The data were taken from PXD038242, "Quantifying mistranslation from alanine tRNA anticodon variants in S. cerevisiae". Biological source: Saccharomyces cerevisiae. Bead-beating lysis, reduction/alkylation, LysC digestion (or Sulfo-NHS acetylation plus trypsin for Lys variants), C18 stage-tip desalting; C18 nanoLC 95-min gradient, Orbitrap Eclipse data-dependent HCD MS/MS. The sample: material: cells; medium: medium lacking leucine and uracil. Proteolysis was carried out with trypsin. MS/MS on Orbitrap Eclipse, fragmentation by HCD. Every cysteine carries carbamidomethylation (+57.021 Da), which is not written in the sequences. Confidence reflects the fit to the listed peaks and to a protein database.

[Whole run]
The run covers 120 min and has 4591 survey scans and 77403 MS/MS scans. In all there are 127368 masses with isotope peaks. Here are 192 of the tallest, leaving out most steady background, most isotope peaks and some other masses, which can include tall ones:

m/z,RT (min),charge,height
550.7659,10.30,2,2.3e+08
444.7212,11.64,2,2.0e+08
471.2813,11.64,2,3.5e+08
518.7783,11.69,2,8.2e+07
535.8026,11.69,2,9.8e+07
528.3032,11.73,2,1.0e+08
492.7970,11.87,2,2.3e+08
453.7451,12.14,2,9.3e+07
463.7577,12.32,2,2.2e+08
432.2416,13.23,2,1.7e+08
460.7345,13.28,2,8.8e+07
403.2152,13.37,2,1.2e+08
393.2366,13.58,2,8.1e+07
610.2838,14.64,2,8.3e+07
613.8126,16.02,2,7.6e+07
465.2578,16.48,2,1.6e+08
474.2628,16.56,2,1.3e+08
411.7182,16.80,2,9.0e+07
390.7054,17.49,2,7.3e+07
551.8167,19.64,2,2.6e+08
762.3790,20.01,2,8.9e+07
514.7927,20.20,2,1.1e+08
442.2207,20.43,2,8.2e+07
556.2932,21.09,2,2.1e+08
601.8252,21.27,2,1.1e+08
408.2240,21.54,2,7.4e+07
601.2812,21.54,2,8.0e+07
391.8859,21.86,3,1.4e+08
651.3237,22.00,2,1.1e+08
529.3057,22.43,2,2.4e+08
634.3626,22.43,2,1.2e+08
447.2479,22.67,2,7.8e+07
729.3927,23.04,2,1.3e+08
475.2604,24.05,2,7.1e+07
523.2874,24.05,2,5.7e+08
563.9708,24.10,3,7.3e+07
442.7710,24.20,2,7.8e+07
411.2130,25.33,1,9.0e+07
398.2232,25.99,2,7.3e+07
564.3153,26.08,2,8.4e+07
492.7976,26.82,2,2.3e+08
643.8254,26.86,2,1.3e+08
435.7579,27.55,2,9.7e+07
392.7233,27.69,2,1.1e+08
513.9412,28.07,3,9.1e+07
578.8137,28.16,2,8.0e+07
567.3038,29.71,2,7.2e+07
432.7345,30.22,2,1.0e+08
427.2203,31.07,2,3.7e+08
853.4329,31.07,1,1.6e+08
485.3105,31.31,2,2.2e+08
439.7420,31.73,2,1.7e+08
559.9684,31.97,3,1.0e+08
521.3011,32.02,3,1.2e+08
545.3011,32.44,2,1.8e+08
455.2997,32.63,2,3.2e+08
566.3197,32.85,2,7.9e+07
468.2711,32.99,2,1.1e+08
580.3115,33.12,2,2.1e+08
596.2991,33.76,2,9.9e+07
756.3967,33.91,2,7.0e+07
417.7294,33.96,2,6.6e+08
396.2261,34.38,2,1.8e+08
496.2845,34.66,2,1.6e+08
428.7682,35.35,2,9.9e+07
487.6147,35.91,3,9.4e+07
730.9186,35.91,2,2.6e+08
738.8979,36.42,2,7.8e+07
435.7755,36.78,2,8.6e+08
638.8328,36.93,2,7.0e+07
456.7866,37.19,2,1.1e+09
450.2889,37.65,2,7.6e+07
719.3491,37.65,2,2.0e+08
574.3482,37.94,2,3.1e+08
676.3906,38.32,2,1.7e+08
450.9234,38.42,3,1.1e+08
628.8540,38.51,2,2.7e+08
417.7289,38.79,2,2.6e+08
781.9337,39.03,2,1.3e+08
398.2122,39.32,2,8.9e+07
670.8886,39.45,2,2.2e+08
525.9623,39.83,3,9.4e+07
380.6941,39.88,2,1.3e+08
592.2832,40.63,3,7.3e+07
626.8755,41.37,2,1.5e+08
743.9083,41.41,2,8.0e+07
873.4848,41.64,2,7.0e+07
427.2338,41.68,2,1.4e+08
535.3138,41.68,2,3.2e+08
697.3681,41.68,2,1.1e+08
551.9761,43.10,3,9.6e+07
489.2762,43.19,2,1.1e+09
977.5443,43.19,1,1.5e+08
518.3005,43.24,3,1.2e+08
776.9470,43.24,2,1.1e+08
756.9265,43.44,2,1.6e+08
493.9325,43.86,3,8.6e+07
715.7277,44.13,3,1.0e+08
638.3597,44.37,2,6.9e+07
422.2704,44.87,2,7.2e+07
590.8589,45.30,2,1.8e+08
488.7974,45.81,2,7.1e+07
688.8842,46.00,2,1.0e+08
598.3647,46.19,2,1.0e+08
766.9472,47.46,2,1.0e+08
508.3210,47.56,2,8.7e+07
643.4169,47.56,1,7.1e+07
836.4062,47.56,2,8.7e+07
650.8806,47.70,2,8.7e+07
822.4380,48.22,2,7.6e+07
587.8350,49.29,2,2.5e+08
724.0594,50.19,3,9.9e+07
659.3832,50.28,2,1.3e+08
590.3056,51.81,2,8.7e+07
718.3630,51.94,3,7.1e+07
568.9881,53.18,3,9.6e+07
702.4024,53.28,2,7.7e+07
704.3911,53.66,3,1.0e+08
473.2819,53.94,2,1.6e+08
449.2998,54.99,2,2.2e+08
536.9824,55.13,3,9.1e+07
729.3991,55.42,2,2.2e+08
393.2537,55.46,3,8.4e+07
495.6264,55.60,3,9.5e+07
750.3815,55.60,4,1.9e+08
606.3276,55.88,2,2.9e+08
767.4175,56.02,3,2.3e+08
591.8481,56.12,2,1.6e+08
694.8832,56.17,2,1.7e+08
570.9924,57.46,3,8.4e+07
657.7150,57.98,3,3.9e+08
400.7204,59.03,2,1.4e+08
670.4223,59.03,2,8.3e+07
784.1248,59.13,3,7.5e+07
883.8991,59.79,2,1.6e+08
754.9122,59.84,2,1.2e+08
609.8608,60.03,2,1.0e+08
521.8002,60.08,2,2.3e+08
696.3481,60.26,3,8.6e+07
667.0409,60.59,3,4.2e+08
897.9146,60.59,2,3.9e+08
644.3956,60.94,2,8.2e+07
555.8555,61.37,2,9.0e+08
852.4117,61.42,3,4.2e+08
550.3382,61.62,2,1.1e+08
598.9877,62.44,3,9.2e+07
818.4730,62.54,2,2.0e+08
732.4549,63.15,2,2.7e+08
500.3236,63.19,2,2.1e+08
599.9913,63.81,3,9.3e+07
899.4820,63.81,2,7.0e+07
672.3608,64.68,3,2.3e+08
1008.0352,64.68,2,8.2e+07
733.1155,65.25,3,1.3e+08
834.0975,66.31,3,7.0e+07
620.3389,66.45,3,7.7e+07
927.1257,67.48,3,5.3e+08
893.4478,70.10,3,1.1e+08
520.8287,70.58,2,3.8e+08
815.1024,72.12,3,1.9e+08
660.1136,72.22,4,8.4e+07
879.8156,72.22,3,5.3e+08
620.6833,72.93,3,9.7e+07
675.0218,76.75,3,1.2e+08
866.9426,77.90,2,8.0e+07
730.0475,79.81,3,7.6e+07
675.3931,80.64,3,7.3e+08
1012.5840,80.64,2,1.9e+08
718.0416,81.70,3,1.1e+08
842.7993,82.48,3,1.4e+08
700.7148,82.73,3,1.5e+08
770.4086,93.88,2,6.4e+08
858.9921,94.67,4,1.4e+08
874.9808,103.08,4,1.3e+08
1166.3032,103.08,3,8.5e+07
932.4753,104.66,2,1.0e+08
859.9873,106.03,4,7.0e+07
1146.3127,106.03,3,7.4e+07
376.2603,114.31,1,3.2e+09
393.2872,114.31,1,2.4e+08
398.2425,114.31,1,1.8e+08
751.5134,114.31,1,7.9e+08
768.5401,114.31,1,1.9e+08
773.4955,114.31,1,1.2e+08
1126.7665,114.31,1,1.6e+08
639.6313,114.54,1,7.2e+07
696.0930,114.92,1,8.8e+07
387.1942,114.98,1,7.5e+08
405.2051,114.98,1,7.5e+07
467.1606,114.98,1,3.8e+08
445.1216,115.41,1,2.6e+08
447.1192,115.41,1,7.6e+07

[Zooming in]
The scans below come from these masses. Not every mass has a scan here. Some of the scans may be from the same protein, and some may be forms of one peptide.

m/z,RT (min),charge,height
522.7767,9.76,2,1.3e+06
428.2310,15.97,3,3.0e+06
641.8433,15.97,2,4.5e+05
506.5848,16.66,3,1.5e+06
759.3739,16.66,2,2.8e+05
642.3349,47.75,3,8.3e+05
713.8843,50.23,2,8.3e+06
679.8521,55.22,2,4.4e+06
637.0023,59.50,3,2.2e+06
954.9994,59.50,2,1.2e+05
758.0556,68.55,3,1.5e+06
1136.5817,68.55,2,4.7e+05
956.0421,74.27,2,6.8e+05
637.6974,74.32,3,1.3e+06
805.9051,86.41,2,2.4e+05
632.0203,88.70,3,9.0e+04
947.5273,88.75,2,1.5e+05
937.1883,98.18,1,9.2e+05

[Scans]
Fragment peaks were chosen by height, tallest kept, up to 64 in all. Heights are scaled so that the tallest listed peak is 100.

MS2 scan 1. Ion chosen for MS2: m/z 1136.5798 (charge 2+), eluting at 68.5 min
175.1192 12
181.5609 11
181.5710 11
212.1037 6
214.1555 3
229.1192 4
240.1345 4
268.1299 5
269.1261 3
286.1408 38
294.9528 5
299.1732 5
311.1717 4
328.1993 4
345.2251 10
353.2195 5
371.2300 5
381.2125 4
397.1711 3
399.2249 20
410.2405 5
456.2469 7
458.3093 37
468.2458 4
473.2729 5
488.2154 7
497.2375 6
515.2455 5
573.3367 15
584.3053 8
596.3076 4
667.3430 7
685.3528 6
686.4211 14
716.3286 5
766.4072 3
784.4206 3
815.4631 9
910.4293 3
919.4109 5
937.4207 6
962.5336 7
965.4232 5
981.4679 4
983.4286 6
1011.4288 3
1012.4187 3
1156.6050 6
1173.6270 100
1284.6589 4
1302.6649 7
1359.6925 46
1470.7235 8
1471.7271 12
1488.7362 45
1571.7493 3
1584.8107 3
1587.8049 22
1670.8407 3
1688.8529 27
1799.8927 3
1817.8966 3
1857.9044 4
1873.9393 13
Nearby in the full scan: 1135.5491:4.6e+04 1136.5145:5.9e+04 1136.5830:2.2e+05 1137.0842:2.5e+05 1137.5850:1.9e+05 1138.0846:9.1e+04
Peptide: K[+42.0106]DLGQTVEGEPNFEIDIK[+42.0106]R
Conf.: high, 90%
Peaks accounted for: 1173.6270 [y9], 1359.6925 [y11], 1488.7362 [y12], 286.1408 [b2], 458.3093 [y3], 1688.8529 [y14], 1587.8049 [y13], 399.2249 [b3], 573.3367 [y4], 686.4211 [y5], 1873.9393 [y16], 1471.7271 [y12-H2O 13C], 175.1192 [y1], 345.2251 [y2], 815.4631 [y6], 1470.7235 [y12-H2O], 584.3053 [b5], 667.3430 [b6-H2O], 456.2469 [b4], 488.2154 [int(EPNF)], 1302.6649 [y10], 962.5336 [y7], 212.1037 [int(PN)], 1156.6050 [y9-NH3], 685.3528 [b6], 299.1732 [int(LGQ)], 716.3286 [int(PNFEID)], 268.1299 [b2-H2O], 371.2300 [a3], 1284.6589 [y10-H2O], 328.1993 [y2-NH3], 229.1192 [int(DL)], 381.2125 [b3-H2O], 1799.8927 [y15-NH3], 1670.8407 [y14-H2O], 784.4206 [b7], 766.4072 [b7-H2O]

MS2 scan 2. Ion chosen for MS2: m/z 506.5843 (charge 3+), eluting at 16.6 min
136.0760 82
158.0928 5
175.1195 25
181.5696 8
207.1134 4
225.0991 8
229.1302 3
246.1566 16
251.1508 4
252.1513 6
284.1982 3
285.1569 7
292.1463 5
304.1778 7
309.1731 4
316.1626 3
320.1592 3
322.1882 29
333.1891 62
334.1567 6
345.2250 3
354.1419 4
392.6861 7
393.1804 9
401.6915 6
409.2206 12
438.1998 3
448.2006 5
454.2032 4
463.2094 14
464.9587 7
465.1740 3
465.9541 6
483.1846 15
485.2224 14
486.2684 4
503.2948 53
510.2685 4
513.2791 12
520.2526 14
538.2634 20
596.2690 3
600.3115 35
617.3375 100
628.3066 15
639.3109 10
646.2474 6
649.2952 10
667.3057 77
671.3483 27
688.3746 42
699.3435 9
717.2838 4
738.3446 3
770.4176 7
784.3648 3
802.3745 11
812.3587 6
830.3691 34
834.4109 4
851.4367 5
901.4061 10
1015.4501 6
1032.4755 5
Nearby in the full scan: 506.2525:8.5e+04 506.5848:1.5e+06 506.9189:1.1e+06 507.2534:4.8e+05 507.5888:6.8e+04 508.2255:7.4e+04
Peptide: ALHSEEYANK[+42.0106]SAR
Conf.: very high, 99%
Peaks accounted for: 617.3375 [y5], 136.0760 [Imm-Y], 667.3057 [b6], 333.1891 [y3], 503.2948 [y4], 688.3746 [y6], 600.3115 [y5-NH3], 830.3691 [b7], 322.1882 [b3], 671.3483 [y6-NH3], 175.1195 [y1], 538.2634 [b5], 246.1566 [y2], 483.1846 [int(HSEE)], 520.2526 [b5-H2O], 409.2206 [b4], 802.3745 [a7], 649.2952 [b6-H2O], 639.3109 [a6], 901.4061 [b8], 225.0991 [int(HS)], 285.1569 [int(NK[+42.0106])], 304.1778 [b3-H2O], 252.1513 [y4 2+], 812.3587 [b7-H2O], 1015.4501 [b9], 334.1567 [b6 2+], 158.0928 [y1-NH3], 851.4367 [y7], 309.1731 [y5 2+], 354.1419 [int(HSE)], 486.2684 [y4-NH3], 834.4109 [y7-NH3], 251.1508 [int(LH)], 510.2685 [a5], 229.1302 [y2-NH3], 316.1626 [y3-NH3]

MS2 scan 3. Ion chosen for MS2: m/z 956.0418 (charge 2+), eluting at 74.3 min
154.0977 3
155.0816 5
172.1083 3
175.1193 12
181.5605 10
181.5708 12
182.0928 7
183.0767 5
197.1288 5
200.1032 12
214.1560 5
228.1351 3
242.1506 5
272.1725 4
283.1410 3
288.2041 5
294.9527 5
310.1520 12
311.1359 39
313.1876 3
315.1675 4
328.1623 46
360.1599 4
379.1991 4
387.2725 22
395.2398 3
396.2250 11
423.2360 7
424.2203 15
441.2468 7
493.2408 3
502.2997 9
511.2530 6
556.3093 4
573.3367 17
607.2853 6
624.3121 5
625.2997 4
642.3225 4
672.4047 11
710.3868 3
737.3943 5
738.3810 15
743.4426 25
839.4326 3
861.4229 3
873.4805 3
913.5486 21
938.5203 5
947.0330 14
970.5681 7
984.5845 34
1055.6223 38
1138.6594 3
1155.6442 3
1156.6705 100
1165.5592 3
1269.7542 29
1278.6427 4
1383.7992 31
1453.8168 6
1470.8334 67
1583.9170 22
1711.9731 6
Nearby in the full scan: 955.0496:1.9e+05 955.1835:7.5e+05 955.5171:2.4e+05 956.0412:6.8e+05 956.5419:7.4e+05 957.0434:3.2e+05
Peptide: QAQISNITAAK[+42.0106]AVADVIR
Conf.: very high, 99%
Peaks accounted for: 1156.6705 [y11], 1470.8334 [y14], 328.1623 [b3], 311.1359 [b3-NH3], 1055.6223 [y10], 984.5845 [y9], 1383.7992 [y13], 1269.7542 [y12], 743.4426 [y7], 1583.9170 [y15], 387.2725 [y3], 913.5486 [y8], 573.3367 [y5], 738.3810 [b7-NH3], 424.2203 [b4-NH3], 947.0330 [precursor-H2O 2+], 175.1193 [y1], 200.1032 [b2], 310.1520 [b3-H2O], 672.4047 [y6], 502.2997 [y4], 182.0928 [b2-H2O], 423.2360 [b4-H2O], 441.2468 [b4], 1453.8168 [y14-NH3], 511.2530 [b5-NH3], 1711.9731 [y16], 242.1506 [int(QI)], 214.1560 [int(QI-CO)], 737.3943 [b7-H2O], 183.0767 [b2-NH3], 288.2041 [y2], 624.3121 [b6-H2O], 315.1675 [int(ISN)], 625.2997 [b6-NH3], 556.3093 [y5-NH3], 642.3225 [b6], 172.1083 [a2], 313.1876 [int(AQI)], 228.1351 [int(NI)], 839.4326 [b8-NH3], 1138.6594 [y11-H2O]

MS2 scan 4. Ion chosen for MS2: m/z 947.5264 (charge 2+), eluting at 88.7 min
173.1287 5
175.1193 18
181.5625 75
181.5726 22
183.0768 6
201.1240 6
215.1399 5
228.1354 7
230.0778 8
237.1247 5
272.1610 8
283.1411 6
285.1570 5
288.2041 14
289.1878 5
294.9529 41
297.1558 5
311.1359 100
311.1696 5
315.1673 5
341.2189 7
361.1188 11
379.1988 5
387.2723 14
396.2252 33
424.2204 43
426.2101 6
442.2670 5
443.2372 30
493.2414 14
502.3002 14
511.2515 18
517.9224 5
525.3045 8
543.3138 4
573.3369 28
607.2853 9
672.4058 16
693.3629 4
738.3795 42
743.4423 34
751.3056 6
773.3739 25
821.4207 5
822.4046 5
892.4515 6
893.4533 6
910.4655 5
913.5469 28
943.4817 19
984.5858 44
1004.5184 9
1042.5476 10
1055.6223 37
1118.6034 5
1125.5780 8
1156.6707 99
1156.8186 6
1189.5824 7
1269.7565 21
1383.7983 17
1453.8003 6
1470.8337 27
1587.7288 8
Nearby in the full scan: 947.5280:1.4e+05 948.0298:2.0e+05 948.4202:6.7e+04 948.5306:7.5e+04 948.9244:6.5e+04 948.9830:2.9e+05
Relative to scan 3, the neutral mass is about 17.03 Da lighter. Recurring here: that scan's y7, y8, y9, y10, y11, y12, y13 and y14. Moved by the same mass: that scan's b2 to 183.0768, b3 to 311.1359, b4 to 424.2204.
Peptide: [-17.0265]-QAQISNITAAK[+42.0106]AVADVIR
Conf.: very high, 99%
Peaks accounted for: 311.1359 [b3], 1156.6707 [y11], 984.5858 [y9], 424.2204 [b4], 738.3795 [b7], 1055.6223 [y10], 743.4423 [y7], 396.2252 [a4], 913.5469 [y8], 573.3369 [y5], 1470.8337 [y14], 1269.7565 [y12], 511.2515 [b5], 175.1193 [y1], 1383.7983 [y13], 672.4058 [y6], 493.2414 [b5-H2O], 288.2041 [y2], 502.3002 [y4], 387.2723 [y3], 607.2853 [b6-H2O], 228.1354 [int(NI)], 341.2189 [int(K[+42.0106]AV)], 1453.8003 [y14-NH3], 893.4533 [b9-H2O 13C], 892.4515 [b9-H2O], 183.0768 [b2], 283.1411 [a3], 201.1240 [int(IS)], 315.1673 [int(ISN)], 910.4655 [b9], 297.1558 [int(ISN-H2O)], 822.4046 [b8-NH3], 821.4207 [b8-H2O], 173.1287 [int(IS-CO)], 215.1399 [int(IT)]

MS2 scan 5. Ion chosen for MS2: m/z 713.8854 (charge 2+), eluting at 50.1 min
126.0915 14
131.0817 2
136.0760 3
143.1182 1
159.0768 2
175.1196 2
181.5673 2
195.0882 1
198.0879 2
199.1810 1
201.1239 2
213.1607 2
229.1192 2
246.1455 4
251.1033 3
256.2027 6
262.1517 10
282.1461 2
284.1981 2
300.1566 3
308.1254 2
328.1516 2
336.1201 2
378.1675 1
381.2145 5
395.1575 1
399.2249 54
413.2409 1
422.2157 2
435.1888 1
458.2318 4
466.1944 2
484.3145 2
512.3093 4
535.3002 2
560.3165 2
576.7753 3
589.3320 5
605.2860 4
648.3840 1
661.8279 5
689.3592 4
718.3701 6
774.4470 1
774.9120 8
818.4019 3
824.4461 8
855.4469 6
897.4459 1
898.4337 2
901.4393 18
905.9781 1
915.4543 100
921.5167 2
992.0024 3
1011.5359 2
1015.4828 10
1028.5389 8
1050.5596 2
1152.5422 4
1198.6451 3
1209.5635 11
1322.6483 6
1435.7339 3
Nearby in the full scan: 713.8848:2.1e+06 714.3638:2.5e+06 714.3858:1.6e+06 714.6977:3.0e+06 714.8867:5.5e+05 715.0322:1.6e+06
Peptide: VEK[+42.0106]IPGGDVLDSR
Conf.: very high, 99%
Peaks accounted for: 915.4543 [y9], 399.2249 [b3], 126.0915 [Imm-K(ac)-NH3], 262.1517 [y2], 1028.5389 [y10], 256.2027 [int(K[+42.0106]I-CO)], 589.3320 [y5], 381.2145 [b3-H2O], 458.2318 [y9 2+], 512.3093 [b4], 818.4019 [y8], 300.1566 [int(EK[+42.0106])], 1198.6451 [y11], 284.1981 [int(K[+42.0106]I)], 175.1196 [y1], 484.3145 [a4], 229.1192 [b2], 213.1607 [int(VL)], 898.4337 [y9-NH3], 282.1461 [int(EK[+42.0106]-H2O)], 201.1239 [a2], 413.2409 [int(EK[+42.0106]I)], 897.4459 [y9-H2O], 143.1182 [Imm-K(ac)]

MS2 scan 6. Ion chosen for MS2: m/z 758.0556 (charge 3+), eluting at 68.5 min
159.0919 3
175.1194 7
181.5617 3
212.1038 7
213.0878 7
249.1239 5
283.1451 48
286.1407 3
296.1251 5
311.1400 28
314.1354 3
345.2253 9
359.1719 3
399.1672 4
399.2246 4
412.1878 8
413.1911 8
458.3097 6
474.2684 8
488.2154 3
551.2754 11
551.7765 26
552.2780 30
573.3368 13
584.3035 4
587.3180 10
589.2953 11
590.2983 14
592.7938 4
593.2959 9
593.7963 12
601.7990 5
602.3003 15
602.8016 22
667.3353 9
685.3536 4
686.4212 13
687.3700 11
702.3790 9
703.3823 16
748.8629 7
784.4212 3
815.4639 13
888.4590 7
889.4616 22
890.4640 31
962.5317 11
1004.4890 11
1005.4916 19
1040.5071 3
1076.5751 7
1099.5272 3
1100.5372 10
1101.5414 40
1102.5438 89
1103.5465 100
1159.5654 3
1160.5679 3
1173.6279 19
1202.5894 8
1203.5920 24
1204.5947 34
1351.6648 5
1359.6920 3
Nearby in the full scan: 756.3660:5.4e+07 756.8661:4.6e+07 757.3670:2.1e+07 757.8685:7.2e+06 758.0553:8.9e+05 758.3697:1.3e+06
Same neutral mass as scan 1, at another charge and at about the same time. Recurring here: that scan's y2, y3, y4, y5, y6, y7, y9 and y11.
Peptide: K[+42.0106]DLGQTVEGEPNFEIDIK[+42.0106]R
Conf.: high, 90%
Peaks accounted for: 1173.6279 [y9], 686.4212 [y5], 573.3368 [y4], 815.4639 [y6], 962.5317 [y7], 587.3180 [y9 2+], 345.2253 [y2], 1076.5751 [y8], 175.1194 [y1], 458.3097 [y3], 685.3536 [b6], 584.3035 [b5], 399.2246 [b3], 1099.5272 [b10], 784.4212 [b7], 286.1407 [b2], 1359.6920 [y11]

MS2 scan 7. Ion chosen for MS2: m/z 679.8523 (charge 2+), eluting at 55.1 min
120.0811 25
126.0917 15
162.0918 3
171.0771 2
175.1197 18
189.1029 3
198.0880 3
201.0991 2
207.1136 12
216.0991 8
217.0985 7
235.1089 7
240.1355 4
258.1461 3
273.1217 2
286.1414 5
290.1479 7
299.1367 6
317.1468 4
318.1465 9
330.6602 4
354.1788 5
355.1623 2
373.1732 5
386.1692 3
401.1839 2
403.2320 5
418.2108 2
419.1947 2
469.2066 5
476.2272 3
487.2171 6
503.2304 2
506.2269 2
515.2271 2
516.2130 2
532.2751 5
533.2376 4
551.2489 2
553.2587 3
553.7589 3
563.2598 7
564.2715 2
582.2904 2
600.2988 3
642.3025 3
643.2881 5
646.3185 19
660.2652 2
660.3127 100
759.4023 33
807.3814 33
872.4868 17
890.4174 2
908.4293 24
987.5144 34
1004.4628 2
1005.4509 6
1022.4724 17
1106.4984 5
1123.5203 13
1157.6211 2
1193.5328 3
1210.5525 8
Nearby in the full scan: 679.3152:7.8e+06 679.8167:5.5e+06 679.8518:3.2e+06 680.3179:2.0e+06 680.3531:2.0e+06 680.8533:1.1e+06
Peptide: GGSK[+42.0106]DILNEIDR
Conf.: very high, 99%
Peaks accounted for: 987.5144 [y8], 759.4023 [y6], 646.3185 [y5], 175.1197 [y1], 872.4868 [y7], 126.0917 [Imm-K(ac)-NH3], 290.1479 [y2], 487.2171 [b5], 532.2751 [y4], 354.1788 [b4-H2O], 469.2066 [b5-H2O], 373.1732 [int(SK[+42.0106]D)], 403.2320 [y3], 600.2988 [b6], 582.2904 [b6-H2O], 1157.6211 [y9], 273.1217 [y2-NH3], 355.1623 [b4-NH3]
Apparently also in the isolation window: FSTNTFPSWDR/2 at m/z 679.32, with 235.1089 [b2], 476.2272 [y3], 551.2489 [b5], 563.2598 [y4], 660.3127 [y5], 807.3814 [y6], 908.4293 [y7], 1022.4724 [y8], 1123.5203 [y9], 1210.5525 [y10]

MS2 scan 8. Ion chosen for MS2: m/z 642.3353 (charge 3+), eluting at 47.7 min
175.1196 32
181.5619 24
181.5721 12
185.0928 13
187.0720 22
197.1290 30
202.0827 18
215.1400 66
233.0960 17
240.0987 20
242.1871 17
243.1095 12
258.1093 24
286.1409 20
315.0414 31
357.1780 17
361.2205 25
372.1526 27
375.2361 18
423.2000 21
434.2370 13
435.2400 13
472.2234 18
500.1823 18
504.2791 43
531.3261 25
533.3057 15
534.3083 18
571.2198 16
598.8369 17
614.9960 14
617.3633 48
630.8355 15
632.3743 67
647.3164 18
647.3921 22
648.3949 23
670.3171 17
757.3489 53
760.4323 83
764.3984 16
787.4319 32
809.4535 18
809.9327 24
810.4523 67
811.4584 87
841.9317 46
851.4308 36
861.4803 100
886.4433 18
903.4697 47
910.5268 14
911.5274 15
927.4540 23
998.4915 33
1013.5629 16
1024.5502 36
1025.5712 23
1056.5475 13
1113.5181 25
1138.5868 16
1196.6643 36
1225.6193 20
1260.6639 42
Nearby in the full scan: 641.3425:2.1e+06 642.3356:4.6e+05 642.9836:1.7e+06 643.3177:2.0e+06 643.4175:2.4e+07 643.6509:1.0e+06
Peptide: EIDVAHPAAK[+42.0106]SM[+15.9949]LELSR
Conf.: very high, 99%
Peaks accounted for: 215.1400 [a2], 617.3633 [y5], 841.9317 [y15 2+], 504.2791 [y4], 1260.6639 [y11], 851.4308 [y7], 1196.6643 [y11-CH4SO], 175.1196 [y1], 787.4319 [y7-CH4SO], 809.9327 [y15-CH4SO 2+], 423.2000 [int(DVAH)], 286.1409 [int(DVA)], 886.4433 [b9-H2O], 375.2361 [y3], 647.3164 [b6-H2O], 598.8369 [y11-CH4SO 2+], 764.3984 [y6], 630.8355 [y11 2+], 1056.5475 [b10-H2O]

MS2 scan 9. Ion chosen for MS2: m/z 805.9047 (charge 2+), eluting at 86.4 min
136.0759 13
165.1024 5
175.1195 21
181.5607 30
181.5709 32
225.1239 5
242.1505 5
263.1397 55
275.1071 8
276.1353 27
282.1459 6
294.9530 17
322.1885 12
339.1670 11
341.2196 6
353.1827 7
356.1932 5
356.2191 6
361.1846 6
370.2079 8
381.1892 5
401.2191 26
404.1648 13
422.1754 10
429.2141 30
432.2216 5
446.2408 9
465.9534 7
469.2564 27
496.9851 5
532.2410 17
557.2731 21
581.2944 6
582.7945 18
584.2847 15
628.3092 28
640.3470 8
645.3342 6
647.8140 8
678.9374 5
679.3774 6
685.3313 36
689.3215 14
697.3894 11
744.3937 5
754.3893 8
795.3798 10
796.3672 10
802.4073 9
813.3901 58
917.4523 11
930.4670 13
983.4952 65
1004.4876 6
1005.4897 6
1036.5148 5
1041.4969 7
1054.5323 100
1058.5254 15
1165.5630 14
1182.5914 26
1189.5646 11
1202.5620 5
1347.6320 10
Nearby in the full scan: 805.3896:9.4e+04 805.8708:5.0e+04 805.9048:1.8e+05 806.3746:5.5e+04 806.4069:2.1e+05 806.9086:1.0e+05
Peptide: [-17.0265]-QGLFQAK[+42.0106]QTDFFR
Conf.: very high, 98%
Peaks accounted for: 1054.5323 [y8], 983.4952 [y7], 813.3901 [y6], 685.3313 [y5], 429.2141 [b4], 628.3092 [b6], 469.2564 [y3], 276.1353 [int(FQ)], 401.2191 [a4], 1182.5914 [y9], 557.2731 [b5], 175.1195 [y1], 582.7945 [y9-H2O 2+], 584.2847 [y4], 1165.5630 [y9-NH3], 322.1885 [y2], 796.3672 [y6-NH3], 795.3798 [y6-H2O], 446.2408 [int(GLFQ)], 370.2079 [int(QAK[+42.0106])], 282.1459 [b3], 1036.5148 [y8-H2O], 242.1505 [int(AK[+42.0106])]

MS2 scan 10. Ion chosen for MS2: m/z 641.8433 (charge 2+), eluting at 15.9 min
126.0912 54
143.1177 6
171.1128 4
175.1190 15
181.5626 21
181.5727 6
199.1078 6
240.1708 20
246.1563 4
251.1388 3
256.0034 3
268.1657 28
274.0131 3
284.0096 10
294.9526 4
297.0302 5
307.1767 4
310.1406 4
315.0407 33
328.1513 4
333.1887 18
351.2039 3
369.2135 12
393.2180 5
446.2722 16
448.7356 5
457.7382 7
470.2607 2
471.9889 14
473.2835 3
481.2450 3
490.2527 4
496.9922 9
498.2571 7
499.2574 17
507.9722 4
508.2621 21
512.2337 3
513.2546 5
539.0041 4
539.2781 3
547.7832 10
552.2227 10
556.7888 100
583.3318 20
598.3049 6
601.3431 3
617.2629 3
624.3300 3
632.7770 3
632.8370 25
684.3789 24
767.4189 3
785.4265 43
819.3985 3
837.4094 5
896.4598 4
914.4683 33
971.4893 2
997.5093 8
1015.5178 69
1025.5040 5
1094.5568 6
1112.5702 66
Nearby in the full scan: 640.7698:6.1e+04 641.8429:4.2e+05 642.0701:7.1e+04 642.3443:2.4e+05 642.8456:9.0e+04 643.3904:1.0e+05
Peptide: K[+42.0106]PTETTHLSAR
Conf.: very high, 99%
Peaks accounted for: 556.7888 [y10 2+], 1015.5178 [y9], 1112.5702 [y10], 126.0912 [Imm-K(ac)-NH3], 785.4265 [y7], 914.4683 [y8], 268.1657 [b2], 632.8370 [precursor-H2O 2+], 684.3789 [y6], 508.2621 [y9 2+], 583.3318 [y5], 240.1708 [a2], 333.1887 [y3], 499.2574 [y9-H2O 2+], 446.2722 [y4], 175.1190 [y1], 369.2135 [b3], 547.7832 [y10-H2O 2+], 997.5093 [y9-H2O], 457.7382 [y8 2+], 498.2571 [b4], 199.1078 [int(PT)], 143.1177 [a1], 1094.5568 [y10-H2O], 837.4094 [b7], 448.7356 [y8-H2O 2+], 393.2180 [y7 2+], 246.1563 [y2], 310.1406 [int(PTE-H2O)], 171.1128 [int(PT-CO)], 896.4598 [y8-H2O], 328.1513 [int(PTE)], 767.4189 [y7-H2O], 351.2039 [b3-H2O], 819.3985 [b7-H2O], 251.1388 [b2-NH3], 470.2607 [a4]

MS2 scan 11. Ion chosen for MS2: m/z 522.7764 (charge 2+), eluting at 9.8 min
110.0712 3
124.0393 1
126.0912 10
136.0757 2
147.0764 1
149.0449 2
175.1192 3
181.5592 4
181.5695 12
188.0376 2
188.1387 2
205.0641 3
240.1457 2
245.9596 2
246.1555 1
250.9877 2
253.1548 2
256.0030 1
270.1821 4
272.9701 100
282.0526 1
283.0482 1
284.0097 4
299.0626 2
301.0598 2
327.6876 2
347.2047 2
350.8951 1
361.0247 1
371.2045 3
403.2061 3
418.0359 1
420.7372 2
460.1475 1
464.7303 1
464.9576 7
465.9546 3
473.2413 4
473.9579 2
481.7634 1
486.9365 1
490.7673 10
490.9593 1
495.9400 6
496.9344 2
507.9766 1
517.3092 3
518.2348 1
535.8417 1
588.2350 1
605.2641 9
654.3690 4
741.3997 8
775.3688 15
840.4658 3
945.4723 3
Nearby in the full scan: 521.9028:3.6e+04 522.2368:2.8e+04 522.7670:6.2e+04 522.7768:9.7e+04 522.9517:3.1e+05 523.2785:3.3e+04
Peptide: VK[+42.0106]K[+42.0106]SDNNR
Conf.: high, 90%
Peaks accounted for: 775.3688 [y6], 126.0912 [Imm-K(ac)-NH3], 605.2641 [y5], 473.2413 [y7 2+], 270.1821 [b2], 175.1192 [y1], 403.2061 [y3], 945.4723 [y7], 253.1548 [b2-NH3], 518.2348 [y4], 464.7303 [y7-NH3 2+], 588.2350 [y5-NH3]

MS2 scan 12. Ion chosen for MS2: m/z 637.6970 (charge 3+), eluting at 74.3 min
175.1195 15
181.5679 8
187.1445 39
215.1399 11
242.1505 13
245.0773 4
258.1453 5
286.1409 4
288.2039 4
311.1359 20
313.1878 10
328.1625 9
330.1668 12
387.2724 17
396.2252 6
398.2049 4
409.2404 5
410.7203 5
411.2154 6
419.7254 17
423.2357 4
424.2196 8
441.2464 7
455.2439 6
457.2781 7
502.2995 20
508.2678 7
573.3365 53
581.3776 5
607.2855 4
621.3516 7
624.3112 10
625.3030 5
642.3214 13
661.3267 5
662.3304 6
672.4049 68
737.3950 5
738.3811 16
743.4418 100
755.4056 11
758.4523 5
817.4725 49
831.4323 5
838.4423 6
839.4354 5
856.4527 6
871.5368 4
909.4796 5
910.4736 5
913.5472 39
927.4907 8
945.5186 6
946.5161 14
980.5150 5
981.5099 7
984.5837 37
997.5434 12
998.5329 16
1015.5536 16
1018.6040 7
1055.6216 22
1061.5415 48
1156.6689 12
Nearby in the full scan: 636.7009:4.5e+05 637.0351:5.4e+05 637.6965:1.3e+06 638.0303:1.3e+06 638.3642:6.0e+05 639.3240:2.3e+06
The same neutral mass as scan 3, in a different charge state and at about the same time. Recurring here: scan 3's y4, y5, y6, y7, y8, y9, y10 and y11.
Peptide: QAQISNITAAK[+42.0106]AVADVIR
Conf.: very high, 99%
Peaks accounted for: 743.4418 [y7], 672.4049 [y6], 573.3365 [y5], 913.5472 [y8], 187.1445 [int(IT-CO)], 984.5837 [y9], 1055.6216 [y10], 502.2995 [y4], 311.1359 [b3-NH3], 387.2724 [y3], 998.5329 [b10], 738.3811 [b7-NH3], 175.1195 [y1], 242.1505 [int(QI)], 642.3214 [b6], 1156.6689 [y11], 755.4056 [b7], 215.1399 [int(IT)], 313.1878 [int(AQI)], 624.3112 [b6-H2O], 328.1625 [b3], 927.4907 [b9], 424.2196 [b4-NH3], 457.2781 [y8 2+], 441.2464 [b4], 981.5099 [b10-NH3], 838.4423 [b8-H2O], 856.4527 [b8], 737.3950 [b7-H2O], 909.4796 [b9-H2O], 980.5150 [b10-H2O], 288.2039 [y2], 286.1409 [int(VAD)], 423.2357 [b4-H2O]

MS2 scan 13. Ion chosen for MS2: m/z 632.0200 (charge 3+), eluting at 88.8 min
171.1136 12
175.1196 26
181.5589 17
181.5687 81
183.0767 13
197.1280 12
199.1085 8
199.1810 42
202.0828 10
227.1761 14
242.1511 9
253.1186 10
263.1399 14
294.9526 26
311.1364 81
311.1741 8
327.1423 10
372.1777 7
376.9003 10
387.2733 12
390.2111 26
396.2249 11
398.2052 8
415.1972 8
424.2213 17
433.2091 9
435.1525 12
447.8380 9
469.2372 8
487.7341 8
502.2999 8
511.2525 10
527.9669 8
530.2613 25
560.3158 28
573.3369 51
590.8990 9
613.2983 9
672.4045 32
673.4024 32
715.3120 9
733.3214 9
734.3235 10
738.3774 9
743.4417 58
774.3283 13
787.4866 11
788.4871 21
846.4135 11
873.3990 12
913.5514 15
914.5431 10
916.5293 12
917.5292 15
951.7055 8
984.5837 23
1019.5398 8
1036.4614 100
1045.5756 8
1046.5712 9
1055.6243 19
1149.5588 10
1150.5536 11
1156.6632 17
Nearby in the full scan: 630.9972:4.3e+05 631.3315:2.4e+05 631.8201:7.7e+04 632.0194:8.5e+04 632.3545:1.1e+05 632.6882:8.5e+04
The same neutral mass as scan 4, at another charge and at about the same time. Recurring here: that scan's y4, y5, y6, y7, y8, y9, y10 and y11.
Peptide: [-17.0265]-QAQISNITAAK[+42.0106]AVADVIR
Conf.: very high, 99%
Peaks accounted for: 311.1364 [b3], 743.4417 [y7], 573.3369 [y5], 672.4045 [y6], 175.1196 [y1], 984.5837 [y9], 1055.6243 [y10], 424.2213 [b4], 1156.6632 [y11], 913.5514 [y8], 183.0767 [b2], 387.2733 [y3], 396.2249 [a4], 511.2525 [b5], 738.3774 [b7], 242.1511 [int(AVA)], 502.2999 [y4]

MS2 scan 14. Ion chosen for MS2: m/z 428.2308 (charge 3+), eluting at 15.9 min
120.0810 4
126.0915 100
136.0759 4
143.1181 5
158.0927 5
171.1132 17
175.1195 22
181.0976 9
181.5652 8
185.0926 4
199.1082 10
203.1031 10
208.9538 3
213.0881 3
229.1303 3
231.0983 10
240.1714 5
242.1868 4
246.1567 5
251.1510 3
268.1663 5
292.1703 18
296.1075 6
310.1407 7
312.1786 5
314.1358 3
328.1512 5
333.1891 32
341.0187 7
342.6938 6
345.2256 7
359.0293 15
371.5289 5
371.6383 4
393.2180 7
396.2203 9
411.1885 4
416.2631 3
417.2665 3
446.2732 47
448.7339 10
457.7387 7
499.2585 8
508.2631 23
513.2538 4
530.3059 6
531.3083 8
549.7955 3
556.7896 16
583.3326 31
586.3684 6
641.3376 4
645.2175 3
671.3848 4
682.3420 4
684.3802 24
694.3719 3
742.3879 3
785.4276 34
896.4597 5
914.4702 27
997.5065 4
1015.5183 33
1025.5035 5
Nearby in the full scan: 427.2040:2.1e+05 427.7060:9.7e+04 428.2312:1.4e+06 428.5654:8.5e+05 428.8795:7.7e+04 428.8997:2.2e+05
The same neutral mass as scan 10, at another charge and at about the same time. Recurring here: that scan's y6, y7, y7 2+, y8, y8 2+, y9, y9 2+ and y10 2+.
Peptide: K[+42.0106]PTETTHLSAR
Conf.: high, 95%
Peaks accounted for: 126.0915 [Imm-K(ac)-NH3], 446.2732 [y4], 785.4276 [y7], 1015.5183 [y9], 333.1891 [y3], 583.3326 [y5], 914.4702 [y8], 684.3802 [y6], 508.2631 [y9 2+], 175.1195 [y1], 292.1703 [y5 2+], 171.1132 [int(PT-CO)], 556.7896 [y10 2+], 199.1082 [int(PT)], 448.7339 [y8-H2O 2+], 203.1031 [int(TT)], 231.0983 [int(TE)], 181.0976 [int(PT-H2O)], 499.2585 [y9-H2O 2+], 310.1407 [int(PTE-H2O)], 457.7387 [y8 2+], 393.2180 [y7 2+], 342.6938 [y6 2+], 268.1663 [b2], 371.5289 [y10 3+], 328.1512 [int(PTE)], 896.4597 [y8-H2O], 240.1714 [a2], 246.1567 [y2], 158.0927 [y1-NH3], 143.1181 [a1], 185.0926 [int(TT-H2O)], 682.3420 [b6-H2O], 997.5065 [y9-H2O], 251.1510 [int(HL)], 229.1303 [y2-NH3], 213.0881 [int(TE-H2O)]

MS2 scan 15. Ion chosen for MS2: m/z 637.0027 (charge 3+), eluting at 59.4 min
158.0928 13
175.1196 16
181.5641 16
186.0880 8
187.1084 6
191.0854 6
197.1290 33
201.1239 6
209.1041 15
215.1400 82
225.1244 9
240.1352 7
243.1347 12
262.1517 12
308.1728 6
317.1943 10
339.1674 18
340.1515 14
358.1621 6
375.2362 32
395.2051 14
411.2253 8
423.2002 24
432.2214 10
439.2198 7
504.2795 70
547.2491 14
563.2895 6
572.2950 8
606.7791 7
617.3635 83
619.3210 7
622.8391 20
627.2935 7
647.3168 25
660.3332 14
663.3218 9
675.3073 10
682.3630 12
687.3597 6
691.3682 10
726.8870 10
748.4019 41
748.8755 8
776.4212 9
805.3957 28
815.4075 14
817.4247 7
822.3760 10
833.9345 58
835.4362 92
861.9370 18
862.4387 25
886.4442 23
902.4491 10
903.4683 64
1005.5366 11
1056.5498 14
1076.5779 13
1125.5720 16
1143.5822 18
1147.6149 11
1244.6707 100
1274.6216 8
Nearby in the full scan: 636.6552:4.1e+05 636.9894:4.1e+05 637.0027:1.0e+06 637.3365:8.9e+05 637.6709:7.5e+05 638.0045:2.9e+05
Compared with scan 8, this peptide measures about 16.00 Da lighter. Shared peaks include scan 8's y1, y3, y4 and y5. Moved by the same mass, divided by the ion's charge: that scan's y6 to 748.4019, y7 to 835.4362, y11 to 1244.6707, y11 2+ to 622.8391, y15 2+ to 833.9345.
Peptide: EIDVAHPAAK[+42.0106]SMLELSR
Conf.: very high, 99%
Peaks accounted for: 1244.6707 [y11], 835.4362 [y7], 617.3635 [y5], 215.1400 [a2], 504.2795 [y4], 833.9345 [y15 2+], 748.4019 [y6], 375.2362 [y3], 647.3168 [b6-H2O], 423.2002 [int(DVAH)], 886.4442 [b9-H2O], 622.8391 [y11 2+], 1143.5822 [b11-H2O], 175.1196 [y1], 209.1041 [int(AH)], 1056.5498 [b10-H2O], 815.4075 [b8-H2O], 340.1515 [b3-H2O], 1076.5779 [y9], 158.0928 [y1-NH3], 682.3630 [y12-H2O 2+], 243.1347 [b2], 262.1517 [y2], 1005.5366 [y8], 1147.6149 [y10], 691.3682 [y12 2+], 726.8870 [y13 2+], 776.4212 [y14 2+], 225.1244 [b2-H2O], 572.2950 [b11-H2O 2+], 1274.6216 [b12-H2O], 439.2198 [b4-H2O], 817.4247 [y7-H2O], 240.1352 [int(PAA)], 201.1239 [int(LS)], 308.1728 [int(VAH)], 358.1621 [b3]

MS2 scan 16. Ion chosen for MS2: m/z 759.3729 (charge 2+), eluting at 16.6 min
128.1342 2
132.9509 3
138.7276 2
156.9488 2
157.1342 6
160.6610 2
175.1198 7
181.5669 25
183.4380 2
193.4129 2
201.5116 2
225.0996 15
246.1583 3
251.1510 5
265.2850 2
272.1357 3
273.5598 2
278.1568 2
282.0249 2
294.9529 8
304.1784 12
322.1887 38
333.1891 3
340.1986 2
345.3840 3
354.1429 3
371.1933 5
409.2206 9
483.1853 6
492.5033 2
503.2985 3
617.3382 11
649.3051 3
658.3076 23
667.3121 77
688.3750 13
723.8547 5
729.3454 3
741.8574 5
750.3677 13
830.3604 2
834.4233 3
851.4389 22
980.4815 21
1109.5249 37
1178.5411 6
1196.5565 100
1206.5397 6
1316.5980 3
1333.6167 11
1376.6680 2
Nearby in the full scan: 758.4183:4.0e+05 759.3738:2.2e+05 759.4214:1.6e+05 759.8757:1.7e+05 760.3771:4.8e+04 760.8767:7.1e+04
The same neutral mass as scan 2, at another charge and at about the same time. The peaks in common include scan 2's b6, y1, y2, y3, y4, y5, y6 and y7.
Peptide: ALHSEEYANK[+42.0106]SAR
Conf.: very high, 99%
Peaks accounted for: 1196.5565 [y10], 667.3121 [b6], 322.1887 [b3], 1109.5249 [y9], 658.3076 [y11-H2O 2+], 851.4389 [y7], 980.4815 [y8], 225.0996 [int(HS)], 750.3677 [precursor-H2O 2+], 688.3750 [y6], 304.1784 [b3-H2O], 617.3382 [y5], 1333.6167 [y11], 409.2206 [b4], 175.1198 [y1], 157.1342 [a2], 1178.5411 [y10-H2O], 483.1853 [int(HSEE)], 251.1510 [int(LH)], 723.8547 [y12 2+], 333.1891 [y3], 354.1429 [int(HSE)], 503.2985 [y4], 246.1583 [y2], 1316.5980 [y11-NH3]

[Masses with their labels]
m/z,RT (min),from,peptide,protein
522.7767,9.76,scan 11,VK[+42.0106]K[+42.0106]SDNNR,CCT3
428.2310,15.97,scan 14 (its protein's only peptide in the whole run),K[+42.0106]PTETTHLSAR,ERG28 (rests on one peptide)
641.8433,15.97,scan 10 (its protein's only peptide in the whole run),K[+42.0106]PTETTHLSAR,ERG28 (rests on one peptide)
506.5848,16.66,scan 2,ALHSEEYANK[+42.0106]SAR,SEC62
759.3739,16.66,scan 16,ALHSEEYANK[+42.0106]SAR,SEC62
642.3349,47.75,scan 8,EIDVAHPAAK[+42.0106]SM[+15.9949]LELSR,CCT3
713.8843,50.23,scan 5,VEK[+42.0106]IPGGDVLDSR,CCT3
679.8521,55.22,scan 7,GGSK[+42.0106]DILNEIDR,CCT3
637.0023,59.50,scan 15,EIDVAHPAAK[+42.0106]SMLELSR,CCT3
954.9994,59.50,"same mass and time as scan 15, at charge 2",EIDVAHPAAK[+42.0106]SMLELSR,CCT3
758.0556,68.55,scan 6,K[+42.0106]DLGQTVEGEPNFEIDIK[+42.0106]R,CCT3
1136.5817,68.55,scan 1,K[+42.0106]DLGQTVEGEPNFEIDIK[+42.0106]R,CCT3
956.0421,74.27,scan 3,QAQISNITAAK[+42.0106]AVADVIR,CCT3
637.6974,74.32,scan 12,QAQISNITAAK[+42.0106]AVADVIR,CCT3
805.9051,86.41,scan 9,[-17.0265]-QGLFQAK[+42.0106]QTDFFR,SEC62
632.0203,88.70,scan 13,[-17.0265]-QAQISNITAAK[+42.0106]AVADVIR,CCT3
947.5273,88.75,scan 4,[-17.0265]-QAQISNITAAK[+42.0106]AVADVIR,CCT3
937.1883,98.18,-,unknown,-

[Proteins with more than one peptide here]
- Scans 1, 3, 4, 5, 6, 7, 8, 11, 12, 13 and 15: 6 peptides of T-complex protein 1 subunit gamma (CCT3, P39077). These scans cover residues 19-36, 67-83, 184-202, 206-218, 320-327 and 383-394 of its 534 residues.
- Scans 2, 9 and 16: 2 peptides of Translocation protein SEC62 (SEC62, P21825). These scans cover residues 36-48 and 55-67 of its 274 residues.